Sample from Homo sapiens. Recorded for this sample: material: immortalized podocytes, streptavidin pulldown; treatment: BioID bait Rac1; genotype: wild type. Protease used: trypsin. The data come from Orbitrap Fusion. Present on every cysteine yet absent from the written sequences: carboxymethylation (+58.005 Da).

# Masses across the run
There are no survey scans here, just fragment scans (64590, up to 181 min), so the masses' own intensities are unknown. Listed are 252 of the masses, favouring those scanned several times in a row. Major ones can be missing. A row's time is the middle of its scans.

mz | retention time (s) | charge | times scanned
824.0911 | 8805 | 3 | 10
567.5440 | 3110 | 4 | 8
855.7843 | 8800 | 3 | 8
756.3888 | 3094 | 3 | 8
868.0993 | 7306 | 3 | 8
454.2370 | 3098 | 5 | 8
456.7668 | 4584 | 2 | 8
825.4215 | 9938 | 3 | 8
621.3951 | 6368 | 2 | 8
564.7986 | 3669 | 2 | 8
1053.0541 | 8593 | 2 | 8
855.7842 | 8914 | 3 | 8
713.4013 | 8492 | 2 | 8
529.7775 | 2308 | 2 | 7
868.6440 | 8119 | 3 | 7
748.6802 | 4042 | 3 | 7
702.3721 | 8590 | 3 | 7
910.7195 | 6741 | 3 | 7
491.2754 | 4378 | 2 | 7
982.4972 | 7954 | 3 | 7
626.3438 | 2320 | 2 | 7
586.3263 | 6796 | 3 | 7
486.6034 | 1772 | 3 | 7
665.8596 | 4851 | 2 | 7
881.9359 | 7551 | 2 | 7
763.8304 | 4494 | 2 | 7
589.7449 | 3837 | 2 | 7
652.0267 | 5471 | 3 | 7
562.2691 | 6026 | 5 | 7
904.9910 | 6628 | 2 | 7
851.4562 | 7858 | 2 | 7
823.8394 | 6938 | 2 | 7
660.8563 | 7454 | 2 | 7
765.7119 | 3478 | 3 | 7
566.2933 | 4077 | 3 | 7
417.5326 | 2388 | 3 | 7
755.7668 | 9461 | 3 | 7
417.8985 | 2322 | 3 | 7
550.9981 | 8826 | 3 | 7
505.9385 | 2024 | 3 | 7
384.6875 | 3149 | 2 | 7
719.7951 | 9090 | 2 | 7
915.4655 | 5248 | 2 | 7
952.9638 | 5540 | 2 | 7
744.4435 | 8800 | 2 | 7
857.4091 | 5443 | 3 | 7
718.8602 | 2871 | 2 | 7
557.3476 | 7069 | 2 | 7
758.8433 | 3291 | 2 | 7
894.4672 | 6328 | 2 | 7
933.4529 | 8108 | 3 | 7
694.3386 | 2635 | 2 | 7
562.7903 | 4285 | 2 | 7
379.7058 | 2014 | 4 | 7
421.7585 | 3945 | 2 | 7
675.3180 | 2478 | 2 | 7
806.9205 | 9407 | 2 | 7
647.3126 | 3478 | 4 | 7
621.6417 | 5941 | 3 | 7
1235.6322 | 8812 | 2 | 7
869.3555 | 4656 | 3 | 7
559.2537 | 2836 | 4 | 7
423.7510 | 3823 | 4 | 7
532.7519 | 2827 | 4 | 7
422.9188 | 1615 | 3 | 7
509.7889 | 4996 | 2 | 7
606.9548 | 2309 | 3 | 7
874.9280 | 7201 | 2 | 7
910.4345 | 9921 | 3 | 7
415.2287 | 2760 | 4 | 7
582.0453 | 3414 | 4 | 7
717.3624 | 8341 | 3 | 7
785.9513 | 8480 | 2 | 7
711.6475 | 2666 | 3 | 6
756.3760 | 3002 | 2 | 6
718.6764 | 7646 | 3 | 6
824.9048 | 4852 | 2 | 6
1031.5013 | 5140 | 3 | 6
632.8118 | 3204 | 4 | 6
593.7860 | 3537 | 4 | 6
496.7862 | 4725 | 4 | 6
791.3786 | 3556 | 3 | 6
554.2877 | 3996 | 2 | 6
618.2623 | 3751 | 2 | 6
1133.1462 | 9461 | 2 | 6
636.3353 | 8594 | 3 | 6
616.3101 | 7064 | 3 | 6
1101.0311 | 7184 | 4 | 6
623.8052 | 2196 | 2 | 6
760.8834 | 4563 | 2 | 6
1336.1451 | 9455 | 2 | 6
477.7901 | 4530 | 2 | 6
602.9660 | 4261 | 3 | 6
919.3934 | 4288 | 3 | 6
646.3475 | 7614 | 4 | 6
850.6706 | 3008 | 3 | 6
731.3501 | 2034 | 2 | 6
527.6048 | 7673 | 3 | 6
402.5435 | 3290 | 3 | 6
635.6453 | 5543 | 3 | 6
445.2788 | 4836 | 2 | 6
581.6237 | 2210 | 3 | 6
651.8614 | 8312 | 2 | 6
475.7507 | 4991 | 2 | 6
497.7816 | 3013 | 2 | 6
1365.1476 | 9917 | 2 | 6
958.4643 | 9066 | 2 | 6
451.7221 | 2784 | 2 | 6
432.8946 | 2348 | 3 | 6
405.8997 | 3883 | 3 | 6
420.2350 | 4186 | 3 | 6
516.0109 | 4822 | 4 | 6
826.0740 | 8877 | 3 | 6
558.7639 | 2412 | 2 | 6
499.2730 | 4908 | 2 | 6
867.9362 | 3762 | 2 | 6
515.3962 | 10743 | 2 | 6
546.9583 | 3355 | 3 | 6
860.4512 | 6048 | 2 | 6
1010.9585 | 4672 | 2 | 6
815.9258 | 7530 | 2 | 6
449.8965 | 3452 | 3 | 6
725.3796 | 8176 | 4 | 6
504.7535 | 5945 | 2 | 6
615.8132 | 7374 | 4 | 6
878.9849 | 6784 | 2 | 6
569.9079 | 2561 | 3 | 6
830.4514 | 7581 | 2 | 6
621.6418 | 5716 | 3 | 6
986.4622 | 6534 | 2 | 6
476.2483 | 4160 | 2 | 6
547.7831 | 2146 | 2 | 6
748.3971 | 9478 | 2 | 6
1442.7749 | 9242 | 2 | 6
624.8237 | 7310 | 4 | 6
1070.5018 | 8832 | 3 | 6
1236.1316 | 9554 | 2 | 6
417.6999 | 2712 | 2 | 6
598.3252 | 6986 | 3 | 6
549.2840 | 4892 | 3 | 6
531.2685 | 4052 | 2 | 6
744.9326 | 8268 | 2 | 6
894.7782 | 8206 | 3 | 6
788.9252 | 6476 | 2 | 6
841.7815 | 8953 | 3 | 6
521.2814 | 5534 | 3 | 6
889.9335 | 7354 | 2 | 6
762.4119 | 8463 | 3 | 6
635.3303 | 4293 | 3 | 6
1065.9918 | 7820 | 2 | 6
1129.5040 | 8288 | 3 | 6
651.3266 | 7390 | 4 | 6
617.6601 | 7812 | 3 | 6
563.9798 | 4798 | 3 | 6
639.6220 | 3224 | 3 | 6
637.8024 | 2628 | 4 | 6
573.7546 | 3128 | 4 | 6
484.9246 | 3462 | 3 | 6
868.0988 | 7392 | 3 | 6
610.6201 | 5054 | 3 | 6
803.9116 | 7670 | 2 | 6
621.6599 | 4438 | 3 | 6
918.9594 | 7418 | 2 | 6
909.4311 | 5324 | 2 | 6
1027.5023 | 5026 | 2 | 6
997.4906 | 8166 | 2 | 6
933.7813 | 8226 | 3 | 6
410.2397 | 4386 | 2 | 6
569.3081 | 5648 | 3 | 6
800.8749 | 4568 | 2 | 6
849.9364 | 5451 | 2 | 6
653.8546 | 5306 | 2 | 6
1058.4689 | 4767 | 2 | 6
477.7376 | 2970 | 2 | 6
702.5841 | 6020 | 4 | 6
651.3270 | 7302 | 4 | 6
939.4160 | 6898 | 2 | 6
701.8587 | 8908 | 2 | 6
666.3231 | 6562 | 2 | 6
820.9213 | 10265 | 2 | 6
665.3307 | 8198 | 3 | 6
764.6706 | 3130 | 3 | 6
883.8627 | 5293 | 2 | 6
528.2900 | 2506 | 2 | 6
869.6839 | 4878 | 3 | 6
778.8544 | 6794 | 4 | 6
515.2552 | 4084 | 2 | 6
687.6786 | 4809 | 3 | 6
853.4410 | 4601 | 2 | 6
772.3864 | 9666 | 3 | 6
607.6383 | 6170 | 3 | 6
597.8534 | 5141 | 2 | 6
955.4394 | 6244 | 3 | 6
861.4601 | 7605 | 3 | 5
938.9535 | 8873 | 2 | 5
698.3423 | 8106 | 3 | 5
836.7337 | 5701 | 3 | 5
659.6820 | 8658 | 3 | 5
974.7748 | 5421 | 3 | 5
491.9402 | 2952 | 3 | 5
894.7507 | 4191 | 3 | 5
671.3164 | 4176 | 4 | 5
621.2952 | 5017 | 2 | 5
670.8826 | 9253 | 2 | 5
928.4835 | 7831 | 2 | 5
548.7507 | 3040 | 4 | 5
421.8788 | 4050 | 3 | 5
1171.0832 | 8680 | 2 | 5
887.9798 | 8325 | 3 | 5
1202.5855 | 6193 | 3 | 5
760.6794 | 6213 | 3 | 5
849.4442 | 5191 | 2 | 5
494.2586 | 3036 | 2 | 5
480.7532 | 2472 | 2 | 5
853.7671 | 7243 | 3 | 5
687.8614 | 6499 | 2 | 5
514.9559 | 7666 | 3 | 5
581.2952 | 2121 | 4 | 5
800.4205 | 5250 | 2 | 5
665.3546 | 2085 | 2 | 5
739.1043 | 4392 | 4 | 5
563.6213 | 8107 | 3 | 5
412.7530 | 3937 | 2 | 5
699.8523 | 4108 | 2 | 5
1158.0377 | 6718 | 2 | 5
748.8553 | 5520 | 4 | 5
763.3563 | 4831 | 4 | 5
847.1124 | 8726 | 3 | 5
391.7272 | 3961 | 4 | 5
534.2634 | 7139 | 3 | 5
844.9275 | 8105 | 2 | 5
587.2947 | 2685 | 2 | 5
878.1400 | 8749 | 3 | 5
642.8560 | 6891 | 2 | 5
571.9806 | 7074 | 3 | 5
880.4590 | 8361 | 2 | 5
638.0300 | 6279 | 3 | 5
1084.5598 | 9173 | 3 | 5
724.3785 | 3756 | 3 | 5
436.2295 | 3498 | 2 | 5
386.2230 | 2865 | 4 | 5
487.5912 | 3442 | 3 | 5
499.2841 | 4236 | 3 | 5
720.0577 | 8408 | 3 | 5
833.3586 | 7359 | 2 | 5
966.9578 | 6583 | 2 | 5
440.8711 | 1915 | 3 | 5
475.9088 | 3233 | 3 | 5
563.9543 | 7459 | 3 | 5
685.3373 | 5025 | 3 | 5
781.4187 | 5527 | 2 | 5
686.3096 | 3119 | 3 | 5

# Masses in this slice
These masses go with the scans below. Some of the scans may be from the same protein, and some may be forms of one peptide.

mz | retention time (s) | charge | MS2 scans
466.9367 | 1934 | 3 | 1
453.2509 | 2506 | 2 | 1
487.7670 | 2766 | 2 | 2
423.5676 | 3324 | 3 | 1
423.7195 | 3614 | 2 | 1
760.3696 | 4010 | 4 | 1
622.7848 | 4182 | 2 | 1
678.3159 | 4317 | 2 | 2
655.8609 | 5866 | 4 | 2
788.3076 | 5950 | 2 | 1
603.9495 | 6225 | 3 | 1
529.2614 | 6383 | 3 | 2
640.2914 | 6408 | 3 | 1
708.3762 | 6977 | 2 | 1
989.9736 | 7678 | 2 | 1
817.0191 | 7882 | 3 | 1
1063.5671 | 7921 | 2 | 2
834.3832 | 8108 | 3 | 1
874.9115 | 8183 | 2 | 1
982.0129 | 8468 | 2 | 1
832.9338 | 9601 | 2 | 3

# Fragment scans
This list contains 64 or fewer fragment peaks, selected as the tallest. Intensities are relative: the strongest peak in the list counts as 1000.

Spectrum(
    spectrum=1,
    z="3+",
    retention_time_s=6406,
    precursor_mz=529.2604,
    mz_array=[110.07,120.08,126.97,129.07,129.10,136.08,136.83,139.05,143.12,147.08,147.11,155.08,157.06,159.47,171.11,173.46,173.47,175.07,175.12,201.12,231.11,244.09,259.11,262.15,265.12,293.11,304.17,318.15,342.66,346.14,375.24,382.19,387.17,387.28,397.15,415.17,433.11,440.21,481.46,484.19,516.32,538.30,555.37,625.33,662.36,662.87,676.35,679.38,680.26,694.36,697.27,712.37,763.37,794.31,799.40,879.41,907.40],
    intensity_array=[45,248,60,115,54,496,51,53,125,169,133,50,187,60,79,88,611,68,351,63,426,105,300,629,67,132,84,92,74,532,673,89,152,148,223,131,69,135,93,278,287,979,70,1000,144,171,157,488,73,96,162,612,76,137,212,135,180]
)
What each peak is: y_1 +R (175.12) | y_3 +IV (387.28) | y_4 +E (516.32) | y_5 +Y (679.38) | y_10 2+ (662.36) | b_5 (697.27) | b_6 +P (794.31) | b_7 +L (907.40) | a_7 (879.41) | imm Y (136.08)
Match: CTYRDPLYEIVR
Assignment confidence: secure

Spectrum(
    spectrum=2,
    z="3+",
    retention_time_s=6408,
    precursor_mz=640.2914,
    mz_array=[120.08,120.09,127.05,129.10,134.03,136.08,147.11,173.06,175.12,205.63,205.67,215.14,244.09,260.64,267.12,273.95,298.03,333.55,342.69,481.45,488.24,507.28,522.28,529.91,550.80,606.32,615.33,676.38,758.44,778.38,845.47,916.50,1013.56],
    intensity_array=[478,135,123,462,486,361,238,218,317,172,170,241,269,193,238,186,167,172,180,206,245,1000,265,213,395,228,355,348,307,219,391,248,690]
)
What each peak is: y_1 +R (175.12) | y_6 (758.44) | y_7 +S (845.47) | y_8 +A (916.50) | y_9 +P (1013.56) | y_9 2+ (507.28) | y_10 2+ +S (550.80) | y_11 2+ +E (615.33) | b_2 +N[Deamidated]G (173.06) | y_11-H2O 2+ (606.32) | internal-GGE (244.09) | imm F (120.08)
Match: N[Deamidated]GCGGEIESPASSFHVLR
Assignment confidence: probable

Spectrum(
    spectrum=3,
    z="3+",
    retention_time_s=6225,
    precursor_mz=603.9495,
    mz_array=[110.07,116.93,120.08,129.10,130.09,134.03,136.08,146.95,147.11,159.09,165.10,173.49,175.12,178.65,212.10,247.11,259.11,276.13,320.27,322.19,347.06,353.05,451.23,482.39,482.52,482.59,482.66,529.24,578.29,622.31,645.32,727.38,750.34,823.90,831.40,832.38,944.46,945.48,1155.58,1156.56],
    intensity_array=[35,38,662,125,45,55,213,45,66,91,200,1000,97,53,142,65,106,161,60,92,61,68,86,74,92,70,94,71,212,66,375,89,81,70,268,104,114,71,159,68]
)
What each peak is: y_1 +R (175.12) | y_2 +F (322.19) | y_3 +E (451.23) | y_5 +GH (645.32) | y_6 +W (831.40) | y_9 +PNL (1155.58) | y_9 2+ (578.29) | b_2 +FQ (276.13) | b_2-NH3 (259.11) | internal-PN (212.10) | imm H (110.07) | imm F (120.08) | imm Y (136.08) | imm W (159.09)
Match: FQEYSPNLWGHEFR
Assignment confidence: secure

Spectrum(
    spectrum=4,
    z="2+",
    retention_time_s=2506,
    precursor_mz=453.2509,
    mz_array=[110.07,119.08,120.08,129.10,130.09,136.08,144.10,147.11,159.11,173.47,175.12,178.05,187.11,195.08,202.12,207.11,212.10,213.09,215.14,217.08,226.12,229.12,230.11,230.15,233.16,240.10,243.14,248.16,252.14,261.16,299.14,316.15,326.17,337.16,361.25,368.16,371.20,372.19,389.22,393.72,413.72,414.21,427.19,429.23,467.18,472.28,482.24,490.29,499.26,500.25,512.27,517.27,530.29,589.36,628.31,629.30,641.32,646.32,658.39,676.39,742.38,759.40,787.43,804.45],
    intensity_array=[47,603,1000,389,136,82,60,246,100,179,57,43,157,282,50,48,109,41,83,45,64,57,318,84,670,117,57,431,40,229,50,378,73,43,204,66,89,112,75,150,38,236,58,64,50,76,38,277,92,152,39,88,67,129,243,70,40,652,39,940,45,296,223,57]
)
What each peak is: y_1 +K (147.11) | y_2 +T (248.16) | y_3 +I (361.25) | y_4 +E (490.29) | y_5 +V (589.36) | y_6 +S (676.39) | y_7 +Q (804.45) | b_2 +TQ (230.11) | y_1-H2O (129.10) | y_1-NH3 (130.09) | y_2-H2O (230.15) | y_4-H2O (472.28) | y_7-NH3 (787.43) | y_7-H2O 2+ (393.72) | b_2-H2O (212.10) | b_2-NH3 (213.09) | b_3-H2O (299.14) | b_6-NH3 (641.32) | a_2 (202.12) | internal-SVE (316.15) | internal-SVEI (429.23)
Match: TQSVEITK
Assignment confidence: secure

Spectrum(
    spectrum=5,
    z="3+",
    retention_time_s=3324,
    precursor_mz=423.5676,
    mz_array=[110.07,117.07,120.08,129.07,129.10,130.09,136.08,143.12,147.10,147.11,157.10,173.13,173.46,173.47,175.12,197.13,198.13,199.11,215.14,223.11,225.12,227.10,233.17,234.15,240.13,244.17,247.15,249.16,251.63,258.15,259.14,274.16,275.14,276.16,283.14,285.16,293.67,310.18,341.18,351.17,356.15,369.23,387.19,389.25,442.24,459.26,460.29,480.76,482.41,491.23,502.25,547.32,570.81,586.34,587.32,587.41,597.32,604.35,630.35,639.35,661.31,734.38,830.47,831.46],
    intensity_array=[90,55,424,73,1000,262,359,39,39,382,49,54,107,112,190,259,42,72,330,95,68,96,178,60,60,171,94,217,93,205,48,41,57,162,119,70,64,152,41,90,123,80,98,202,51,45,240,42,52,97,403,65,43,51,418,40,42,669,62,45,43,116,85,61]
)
What each peak is: y_1 +K (147.11) | y_4 +PEE (502.25) | y_4 2+ (251.63) | y_5 +K (630.35) | y_7 +SL (830.47) | b_5 (639.35) | y_1-H2O (129.10) | y_1-NH3 (130.09) | y_2-H2O (258.15) | y_3-H2O (387.19) | y_8-NH3 2+ (480.76) | b_2-NH3 (275.14) | internal-PEE (356.15) | imm F (120.08) | imm Y (136.08)
Match: KYFSLKPEEK
Assignment confidence: secure

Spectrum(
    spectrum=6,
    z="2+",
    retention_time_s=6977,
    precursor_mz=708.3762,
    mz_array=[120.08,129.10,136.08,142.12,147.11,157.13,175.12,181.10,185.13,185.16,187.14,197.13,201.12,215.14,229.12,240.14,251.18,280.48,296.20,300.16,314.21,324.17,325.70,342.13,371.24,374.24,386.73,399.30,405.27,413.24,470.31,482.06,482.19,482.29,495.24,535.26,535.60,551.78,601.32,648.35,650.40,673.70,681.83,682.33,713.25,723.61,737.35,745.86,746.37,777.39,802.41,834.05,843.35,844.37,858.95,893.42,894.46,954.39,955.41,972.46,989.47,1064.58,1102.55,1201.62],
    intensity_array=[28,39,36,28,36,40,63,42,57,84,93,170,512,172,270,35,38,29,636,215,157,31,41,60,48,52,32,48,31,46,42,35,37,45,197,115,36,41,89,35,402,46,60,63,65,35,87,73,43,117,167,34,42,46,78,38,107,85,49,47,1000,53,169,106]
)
What each peak is: y_1 +K (147.11) | y_3 +NL (374.24) | y_4 +C (535.26) | y_5 +I (648.35) | y_6 +E (777.39) | y_8 +PD (989.47) | y_8 2+ (495.24) | y_9 +L (1102.55) | y_9 2+ (551.78) | y_10 +V (1201.62) | y_10 2+ (601.32) | b_2 +LT (215.14) | b_3 +V (314.21) | y_1-H2O (129.10) | y_8-NH3 (972.46) | b_2-H2O (197.13) | b_3-H2O (296.20) | a_2 (187.14) | internal-TV (201.12)
Match: LTVLPDEICNLK
Assignment confidence: secure

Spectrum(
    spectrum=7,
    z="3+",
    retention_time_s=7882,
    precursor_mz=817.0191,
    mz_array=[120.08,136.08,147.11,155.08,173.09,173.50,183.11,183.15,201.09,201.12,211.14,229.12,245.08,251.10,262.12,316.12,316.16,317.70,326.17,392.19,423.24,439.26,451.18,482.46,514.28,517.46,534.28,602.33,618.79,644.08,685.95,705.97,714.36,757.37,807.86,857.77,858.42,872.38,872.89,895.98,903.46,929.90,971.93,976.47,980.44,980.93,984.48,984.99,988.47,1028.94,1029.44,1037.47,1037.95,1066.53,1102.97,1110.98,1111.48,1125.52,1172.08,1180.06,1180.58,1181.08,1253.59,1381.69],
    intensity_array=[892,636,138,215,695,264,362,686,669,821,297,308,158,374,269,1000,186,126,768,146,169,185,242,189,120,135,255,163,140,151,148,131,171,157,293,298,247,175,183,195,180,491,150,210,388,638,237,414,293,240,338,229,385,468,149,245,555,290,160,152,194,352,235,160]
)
What each peak is: y_3 +FTR (423.24) | y_5 +YQ (714.36) | y_7 +CL (988.47) | y_8 +H (1125.52) | y_9 +Q (1253.59) | y_12 2+ +CSI (807.86) | y_13 2+ +E (872.38) | y_14 2+ +D (929.90) | y_15 2+ +T (980.44) | y_17 2+ +FN (1110.98) | b_2 +EV (229.12) | y_4-NH3 (534.28) | y_9-NH3 2+ (618.79) | y_15-NH3 2+ (971.93) | y_16-NH3 2+ (1028.94) | a_2 (201.12) | imm F (120.08) | imm Y (136.08) | y_16-NH3 2+ iso1 (1029.44) | y_17 2+ iso1 (1111.48)
Match: EVFNTDECSIQHCLYQFTR
Assignment confidence: secure

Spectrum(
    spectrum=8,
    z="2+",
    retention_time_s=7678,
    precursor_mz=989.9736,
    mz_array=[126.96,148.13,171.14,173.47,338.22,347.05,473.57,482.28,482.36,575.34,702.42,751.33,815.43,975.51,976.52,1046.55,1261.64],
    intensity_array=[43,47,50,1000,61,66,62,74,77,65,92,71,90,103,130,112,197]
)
What each peak is: y_6 (702.42) | y_9 +SAD (975.51) | y_10 +A (1046.55) | y_12 +SQ (1261.64) | y_16 2+ (815.43)
Match: TCSPASLSQASADLEATLR
Assignment confidence: probable

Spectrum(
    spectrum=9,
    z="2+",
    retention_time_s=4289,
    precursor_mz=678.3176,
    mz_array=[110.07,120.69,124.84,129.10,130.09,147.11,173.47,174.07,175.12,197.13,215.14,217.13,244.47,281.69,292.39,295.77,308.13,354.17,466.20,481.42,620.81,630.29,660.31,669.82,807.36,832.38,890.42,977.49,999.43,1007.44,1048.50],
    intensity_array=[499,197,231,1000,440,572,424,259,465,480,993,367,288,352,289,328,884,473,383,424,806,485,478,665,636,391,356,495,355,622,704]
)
What each peak is: y_1 +K (147.11) | y_2 +C (308.13) | y_4 +SA (466.20) | y_10 2+ (620.81) | b_5 (630.29) | b_7 +FL (890.42) | b_8 +S (977.49) | b_9 +A (1048.50) | y_1-H2O (129.10) | y_1-NH3 (130.09) | parent-NH3 2+ (669.82)
Match: DRTQEFLSACK
Assignment confidence: secure

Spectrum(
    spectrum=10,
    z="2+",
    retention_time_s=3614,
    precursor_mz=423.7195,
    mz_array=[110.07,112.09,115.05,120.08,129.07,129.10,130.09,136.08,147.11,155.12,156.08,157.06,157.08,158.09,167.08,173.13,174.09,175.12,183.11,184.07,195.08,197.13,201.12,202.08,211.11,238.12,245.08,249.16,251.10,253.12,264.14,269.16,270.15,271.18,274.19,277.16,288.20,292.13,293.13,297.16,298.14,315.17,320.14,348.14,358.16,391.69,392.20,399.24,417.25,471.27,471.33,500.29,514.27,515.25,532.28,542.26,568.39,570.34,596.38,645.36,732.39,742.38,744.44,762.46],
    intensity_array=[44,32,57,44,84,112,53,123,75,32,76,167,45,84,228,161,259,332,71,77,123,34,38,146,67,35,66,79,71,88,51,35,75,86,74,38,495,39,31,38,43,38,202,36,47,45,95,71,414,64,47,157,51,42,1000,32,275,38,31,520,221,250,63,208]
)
What each peak is: y_1 +R (175.12) | y_2 +L (288.20) | y_3 +E (417.25) | y_4 +D (532.28) | y_5 +L (645.36) | y_6 +S (732.39) | b_2 +NS (202.08) | b_3 +L (315.17) | y_1-NH3 (158.09) | y_2-NH3 (271.18) | y_3-H2O (399.24) | y_4-H2O (514.27) | y_4-NH3 (515.25) | b_2-H2O (184.07) | b_3-H2O (297.16) | b_3-NH3 (298.14) | a_2 (174.09) | internal-SL-CO (173.13) | internal-SL-H2O (183.11) | internal-SL (201.12) | internal-DE (245.08) | internal-LDE (358.16) | imm R-NH3 (112.09)
Match: NSLDELR
Assignment confidence: secure

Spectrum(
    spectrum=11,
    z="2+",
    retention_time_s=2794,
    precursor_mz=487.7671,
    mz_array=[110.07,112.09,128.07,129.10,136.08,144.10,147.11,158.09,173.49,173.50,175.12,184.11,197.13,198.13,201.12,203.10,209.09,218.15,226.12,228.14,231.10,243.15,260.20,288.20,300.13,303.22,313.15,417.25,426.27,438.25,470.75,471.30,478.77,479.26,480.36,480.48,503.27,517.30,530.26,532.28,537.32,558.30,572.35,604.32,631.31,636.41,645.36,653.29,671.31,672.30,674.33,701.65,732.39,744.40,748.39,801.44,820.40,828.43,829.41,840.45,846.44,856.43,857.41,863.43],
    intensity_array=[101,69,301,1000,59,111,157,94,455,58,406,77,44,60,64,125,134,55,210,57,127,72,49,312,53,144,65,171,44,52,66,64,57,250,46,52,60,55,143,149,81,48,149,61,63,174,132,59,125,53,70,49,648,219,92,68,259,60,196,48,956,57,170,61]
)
Compared with scan 10, the neutral mass is about 128.10 Da heavier. The peaks in common include that scan's y_1, y_2, y_3, y_4, y_5 and y_6.
What each peak is: y_1 +R (175.12) | y_2 +L (288.20) | y_3 +E (417.25) | y_4 +D (532.28) | y_5 +L (645.36) | y_6 +S (732.39) | y_7 +N (846.44) | b_2 +KN (243.15) | b_5 +SLD (558.30) | y_1-NH3 (158.09) | y_7-H2O (828.43) | y_7-NH3 (829.41) | b_2-NH3 (226.12) | b_3-NH3 (313.15) | parent-H2O 2+ (478.77) | parent-NH3 2+ (479.26) | imm R-NH3 (112.09)
Match: KNSLDELR
Assignment confidence: secure

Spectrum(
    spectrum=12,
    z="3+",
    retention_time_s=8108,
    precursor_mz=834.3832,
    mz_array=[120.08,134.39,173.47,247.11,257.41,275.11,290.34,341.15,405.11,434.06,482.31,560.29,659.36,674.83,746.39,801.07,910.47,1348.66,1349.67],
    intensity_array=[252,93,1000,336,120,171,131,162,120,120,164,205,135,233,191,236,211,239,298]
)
What each peak is: y_4 (560.29) | y_5 +V (659.36) | y_6 +S (746.39) | y_11 (1348.66) | y_11 2+ (674.83) | b_2 +IC (275.11) | a_2 (247.11) | internal-PEN (341.15) | internal-CNE (405.11) | imm F (120.08) | y_11 iso1 (1349.67)
Match: ICTICNELFPENVYSVHFEK
Assignment confidence: probable

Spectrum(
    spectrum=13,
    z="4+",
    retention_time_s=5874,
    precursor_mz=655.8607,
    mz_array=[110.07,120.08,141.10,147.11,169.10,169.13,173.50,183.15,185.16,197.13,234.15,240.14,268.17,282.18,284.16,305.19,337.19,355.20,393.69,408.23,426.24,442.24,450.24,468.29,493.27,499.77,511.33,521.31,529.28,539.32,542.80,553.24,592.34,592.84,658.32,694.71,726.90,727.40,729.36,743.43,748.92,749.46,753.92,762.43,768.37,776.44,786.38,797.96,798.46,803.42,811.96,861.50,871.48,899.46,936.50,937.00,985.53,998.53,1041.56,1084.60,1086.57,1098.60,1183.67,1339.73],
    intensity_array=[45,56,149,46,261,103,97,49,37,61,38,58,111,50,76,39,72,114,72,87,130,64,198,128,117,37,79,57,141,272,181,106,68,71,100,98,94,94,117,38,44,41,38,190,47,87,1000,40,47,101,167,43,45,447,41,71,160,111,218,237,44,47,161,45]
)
What each peak is: y_1 +K (147.11) | y_2 +S (234.15) | y_3 +A (305.19) | y_4 +H (442.24) | y_5 +S (529.28) | y_6 +E (658.32) | y_7 +A (729.36) | y_8 +G (786.38) | y_8 2+ (393.69) | y_9 +L (899.46) | y_9 2+ (450.24) | y_10 +V (998.53) | y_10 2+ (499.77) | y_20 2+ (936.50) | y_22 2+ +PL (1041.56) | y_22 3+ (694.71) | b_2 +AP (169.10) | b_3 +V (268.17) | b_4 +S (355.20) | b_5 +A (426.24) | b_6 +L (539.32) | b_8 +PL (749.46) | b_16 2+ (726.90) | b_17 2+ +A (762.43) | b_18 2+ +V (811.96) | b_19 2+ +V (861.50) | y_8-H2O (768.37) | b_4-H2O (337.19) | b_5-H2O (408.23) | b_6-H2O (521.31) | b_17-NH3 2+ (753.92) | a_2 (141.10) | a_6 (511.33) | internal-PV-CO (169.13) | internal-PV (197.13) | internal-ALP (282.18) | internal-PVS (284.16) | internal-PVSAL (468.29) | imm H (110.07) | b_16 2+ iso1 (727.40) | y_20 2+ iso1 (937.00)
Match: APVSALPLAPNHLGGGAVVLGAESHASK
Assignment confidence: secure

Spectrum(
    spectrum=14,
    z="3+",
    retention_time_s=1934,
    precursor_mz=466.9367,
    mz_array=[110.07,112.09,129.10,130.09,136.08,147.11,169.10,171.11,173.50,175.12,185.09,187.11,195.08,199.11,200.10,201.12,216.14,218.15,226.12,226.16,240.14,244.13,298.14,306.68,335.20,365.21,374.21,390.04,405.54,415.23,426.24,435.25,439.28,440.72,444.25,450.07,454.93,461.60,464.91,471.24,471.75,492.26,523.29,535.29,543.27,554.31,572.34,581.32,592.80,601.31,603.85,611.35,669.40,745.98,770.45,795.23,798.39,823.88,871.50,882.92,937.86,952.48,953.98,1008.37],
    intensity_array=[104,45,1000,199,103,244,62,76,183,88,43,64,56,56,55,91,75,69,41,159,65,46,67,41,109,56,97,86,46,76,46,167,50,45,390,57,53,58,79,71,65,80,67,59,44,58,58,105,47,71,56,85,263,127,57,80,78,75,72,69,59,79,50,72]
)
What each peak is: y_1 +K (147.11) | y_4 +PAE (444.25) | y_5 +K (572.34) | y_6 +P (669.40) | y_6 2+ (335.20) | y_7 +T (770.45) | y_8 +T (871.50) | b_4 (415.23) | y_1-H2O (129.10) | y_1-NH3 (130.09) | y_4-H2O (426.24) | b_2-NH3 (240.14) | b_6-H2O (611.35) | b_6-NH3 2+ (306.68) | internal-PAE (298.14) | internal-PKPAE (523.29)
Match: KQASITTPKPAEK
Assignment confidence: secure

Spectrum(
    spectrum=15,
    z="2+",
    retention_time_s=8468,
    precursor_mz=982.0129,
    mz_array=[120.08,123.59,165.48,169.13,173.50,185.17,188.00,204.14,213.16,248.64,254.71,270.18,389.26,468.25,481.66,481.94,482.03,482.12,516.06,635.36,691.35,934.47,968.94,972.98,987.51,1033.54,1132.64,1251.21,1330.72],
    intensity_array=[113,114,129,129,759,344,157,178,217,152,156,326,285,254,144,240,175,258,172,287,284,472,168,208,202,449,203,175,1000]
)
What each peak is: y_2 +GK (204.14) | y_6 (691.35) | y_9 +TAA (934.47) | y_10 +V (1033.54) | y_13 +PTV (1330.72) | b_2 +VL (213.16) | b_3 +G (270.18) | a_2 (185.17) | imm F (120.08)
Match: VLGFSEPTVVTAALNCVGK
Assignment confidence: probable

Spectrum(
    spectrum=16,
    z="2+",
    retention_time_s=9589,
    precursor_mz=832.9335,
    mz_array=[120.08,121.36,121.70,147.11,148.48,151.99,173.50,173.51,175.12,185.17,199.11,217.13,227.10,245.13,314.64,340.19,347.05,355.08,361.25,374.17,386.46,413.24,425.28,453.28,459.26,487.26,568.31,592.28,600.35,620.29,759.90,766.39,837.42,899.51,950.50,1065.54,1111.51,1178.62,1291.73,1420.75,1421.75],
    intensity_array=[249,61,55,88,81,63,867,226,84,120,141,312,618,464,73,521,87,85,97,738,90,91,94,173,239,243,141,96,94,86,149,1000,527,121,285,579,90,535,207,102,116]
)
What each peak is: y_1 +K (147.11) | y_3 +TL (361.25) | y_6 +PFC (766.39) | y_7 +A (837.42) | y_8 +L (950.50) | y_9 +D (1065.54) | y_10 +L (1178.62) | y_12 +EI (1420.75) | b_2 +FP (245.13) | b_3 +E (374.17) | b_4 +I (487.26) | b_5 +L (600.35) | b_8 +DLA (899.51) | a_2 (217.13) | a_4 (459.26) | internal-PE-CO (199.11) | internal-PE (227.10) | internal-PEI (340.19) | internal-LDLA (413.24) | internal-PEIL (453.28) | imm F (120.08) | y_12 iso1 (1421.75)
Match: FPEILDLAPFCTLK
Assignment confidence: secure

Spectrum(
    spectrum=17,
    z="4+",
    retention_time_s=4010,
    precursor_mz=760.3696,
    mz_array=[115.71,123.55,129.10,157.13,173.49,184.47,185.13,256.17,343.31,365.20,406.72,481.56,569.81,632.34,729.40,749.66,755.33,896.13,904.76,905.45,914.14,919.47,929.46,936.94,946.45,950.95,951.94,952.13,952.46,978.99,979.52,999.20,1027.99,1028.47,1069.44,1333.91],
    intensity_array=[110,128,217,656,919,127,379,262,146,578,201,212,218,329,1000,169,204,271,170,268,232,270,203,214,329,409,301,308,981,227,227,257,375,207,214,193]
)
What each peak is: y_6 (632.34) | y_7 +P (729.40) | y_7 2+ (365.20) | y_20 2+ (1028.47) | y_27 3+ (904.76) | y_29 3+ +AA (952.13) | b_2 +AL (185.13) | b_3 +A (256.17) | b_19 2+ (950.95) | b_21 2+ +PG (1027.99) | y_8-H2O 2+ (406.72) | b_21-H3PO4 2+ (978.99) | a_2 (157.13)
Match: ALAAGADSPKTEEARPS[Phospho]PAPGPGTPTGTPTR
Assignment confidence: uncertain
Other contenders: ALAAGADS[Phospho]PKTEEARPSPAPGPGTPTGTPTR (outside chance)
Same sequence; the site is what is uncertain.

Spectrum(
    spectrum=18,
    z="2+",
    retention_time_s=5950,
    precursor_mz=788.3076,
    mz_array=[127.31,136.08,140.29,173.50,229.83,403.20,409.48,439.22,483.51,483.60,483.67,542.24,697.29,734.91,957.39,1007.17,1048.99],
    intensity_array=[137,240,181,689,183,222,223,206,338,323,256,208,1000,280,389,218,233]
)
What each peak is: y_3 +YEK (439.22) | y_5 +PC (697.29) | imm Y (136.08)
Match: DNQNFCVPCYEK
Assignment confidence: uncertain

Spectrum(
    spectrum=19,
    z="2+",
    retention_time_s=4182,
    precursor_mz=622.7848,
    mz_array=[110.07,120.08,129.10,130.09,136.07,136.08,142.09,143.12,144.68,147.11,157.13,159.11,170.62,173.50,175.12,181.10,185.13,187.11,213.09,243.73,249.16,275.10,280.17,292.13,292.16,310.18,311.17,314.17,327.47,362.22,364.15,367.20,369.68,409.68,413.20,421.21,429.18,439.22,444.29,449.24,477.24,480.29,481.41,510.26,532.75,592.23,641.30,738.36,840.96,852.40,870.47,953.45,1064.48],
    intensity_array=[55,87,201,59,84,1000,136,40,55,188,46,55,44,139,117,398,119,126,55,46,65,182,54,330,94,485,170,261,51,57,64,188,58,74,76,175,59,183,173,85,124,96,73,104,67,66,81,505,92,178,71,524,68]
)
What each peak is: y_1 +K (147.11) | y_2 +Y (310.18) | y_3 +G (367.20) | y_4 +I (480.29) | y_5 +C (641.30) | y_6 +P (738.36) | y_6 2+ (369.68) | y_7 +N (852.40) | y_8 +T (953.45) | b_2 +YQ (292.13) | y_1-H2O (129.10) | y_1-NH3 (130.09) | y_9-NH3 (1064.48) | y_9-NH3 2+ (532.75) | b_2-NH3 (275.10) | internal-PCIG (429.18) | imm Y (136.08)
Match: YQTNPCIGYK
Assignment confidence: secure

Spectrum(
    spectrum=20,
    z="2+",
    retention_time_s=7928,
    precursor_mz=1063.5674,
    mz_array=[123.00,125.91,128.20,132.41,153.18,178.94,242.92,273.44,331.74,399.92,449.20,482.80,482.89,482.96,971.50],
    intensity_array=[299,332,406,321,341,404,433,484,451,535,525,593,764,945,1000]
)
What each peak is: b_10 (971.50)
Match: TLSLSGNQLGALPPQLCSLR
Assignment confidence: uncertain

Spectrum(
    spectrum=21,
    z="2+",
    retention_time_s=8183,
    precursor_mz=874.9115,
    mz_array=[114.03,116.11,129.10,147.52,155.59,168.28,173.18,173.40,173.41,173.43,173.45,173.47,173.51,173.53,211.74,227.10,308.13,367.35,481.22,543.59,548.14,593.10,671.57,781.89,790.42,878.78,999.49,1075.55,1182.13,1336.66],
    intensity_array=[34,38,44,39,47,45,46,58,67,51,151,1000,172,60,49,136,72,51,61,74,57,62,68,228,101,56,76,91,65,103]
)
What each peak is: y_2 +CK (308.13) | y_7 (790.42) | y_10 +DAV (1075.55) | y_13 +GGF (1336.66) | y_15 2+ +PE (781.89) | y_1-H2O (129.10)
Match: DAPEGGFDAVLQAAVCK
Assignment confidence: probable

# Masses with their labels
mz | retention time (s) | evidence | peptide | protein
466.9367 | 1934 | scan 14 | KQASITTPKPAEK | USP16
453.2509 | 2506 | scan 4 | TQSVEITK | CD2AP
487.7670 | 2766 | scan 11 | KNSLDELR | CD2AP
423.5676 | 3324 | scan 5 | KYFSLKPEEK | CD2AP
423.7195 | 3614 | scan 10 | NSLDELR | CD2AP
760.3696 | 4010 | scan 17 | ALAAGADSPKTEEARPS[Phospho]PAPGPGTPTGTPTR (uncertain) | TBC1D10B, if the peptide is right
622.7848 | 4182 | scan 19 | YQTNPCIGYK | ITGB5
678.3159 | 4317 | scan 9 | DRTQEFLSACK | STX5
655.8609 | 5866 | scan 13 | APVSALPLAPNHLGGGAVVLGAESHASK | STX5
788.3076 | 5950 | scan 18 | DNQNFCVPCYEK (uncertain) | FHL2, if the peptide is right
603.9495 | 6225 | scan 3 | FQEYSPNLWGHEFR | EFNB3
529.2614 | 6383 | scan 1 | CTYRDPLYEIVR | ADNP
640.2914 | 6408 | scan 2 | N[Deamidated]GCGGEIESPASSFHVLR | ITGB5
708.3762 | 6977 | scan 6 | LTVLPDEICNLK | LRRC57
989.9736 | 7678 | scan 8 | TCSPASLSQASADLEATLR | TRIM25
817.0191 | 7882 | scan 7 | EVFNTDECSIQHCLYQFTR | USP16
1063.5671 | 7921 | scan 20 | TLSLSGNQLGALPPQLCSLR (uncertain) | LRRC57, if the peptide is right
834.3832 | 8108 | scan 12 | ICTICNELFPENVYSVHFEK | ADNP
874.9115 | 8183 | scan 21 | DAPEGGFDAVLQAAVCK | ITGB5
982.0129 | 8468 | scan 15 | VLGFSEPTVVTAALNCVGK | PRPF3
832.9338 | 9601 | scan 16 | FPEILDLAPFCTLK | USP16

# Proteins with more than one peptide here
- Scans 1 and 12: 2 peptides of Activity-dependent neuroprotector homeobox protein (ADNP, Q9H2P0). These scans cover residues 170-181 and 448-467 of its 1102 residues.
- Scans 2, 19 and 21: 3 peptides of Integrin beta-5 (ITGB5, P18084). These scans cover residues 73-90, 197-206 and 244-260 of its 799 residues.
- Scans 4, 5, 10 and 11: 4 peptides of CD2-associated protein (CD2AP, Q9Y5K6). These scans cover residues 254-261, 360-369 and 580-587 of its 639 residues.
- Scans 7, 14 and 16: 3 peptides of Ubiquitin carboxyl-terminal hydrolase 16 (USP16, Q9Y5T5). These scans cover residues 140-152, 624-642 and 716-729 of its 823 residues.
- Scans 9 and 13: 2 peptides of Syntaxin-5 (STX5, Q13190). These scans cover residues 59-69 and 214-241 of its 355 residues.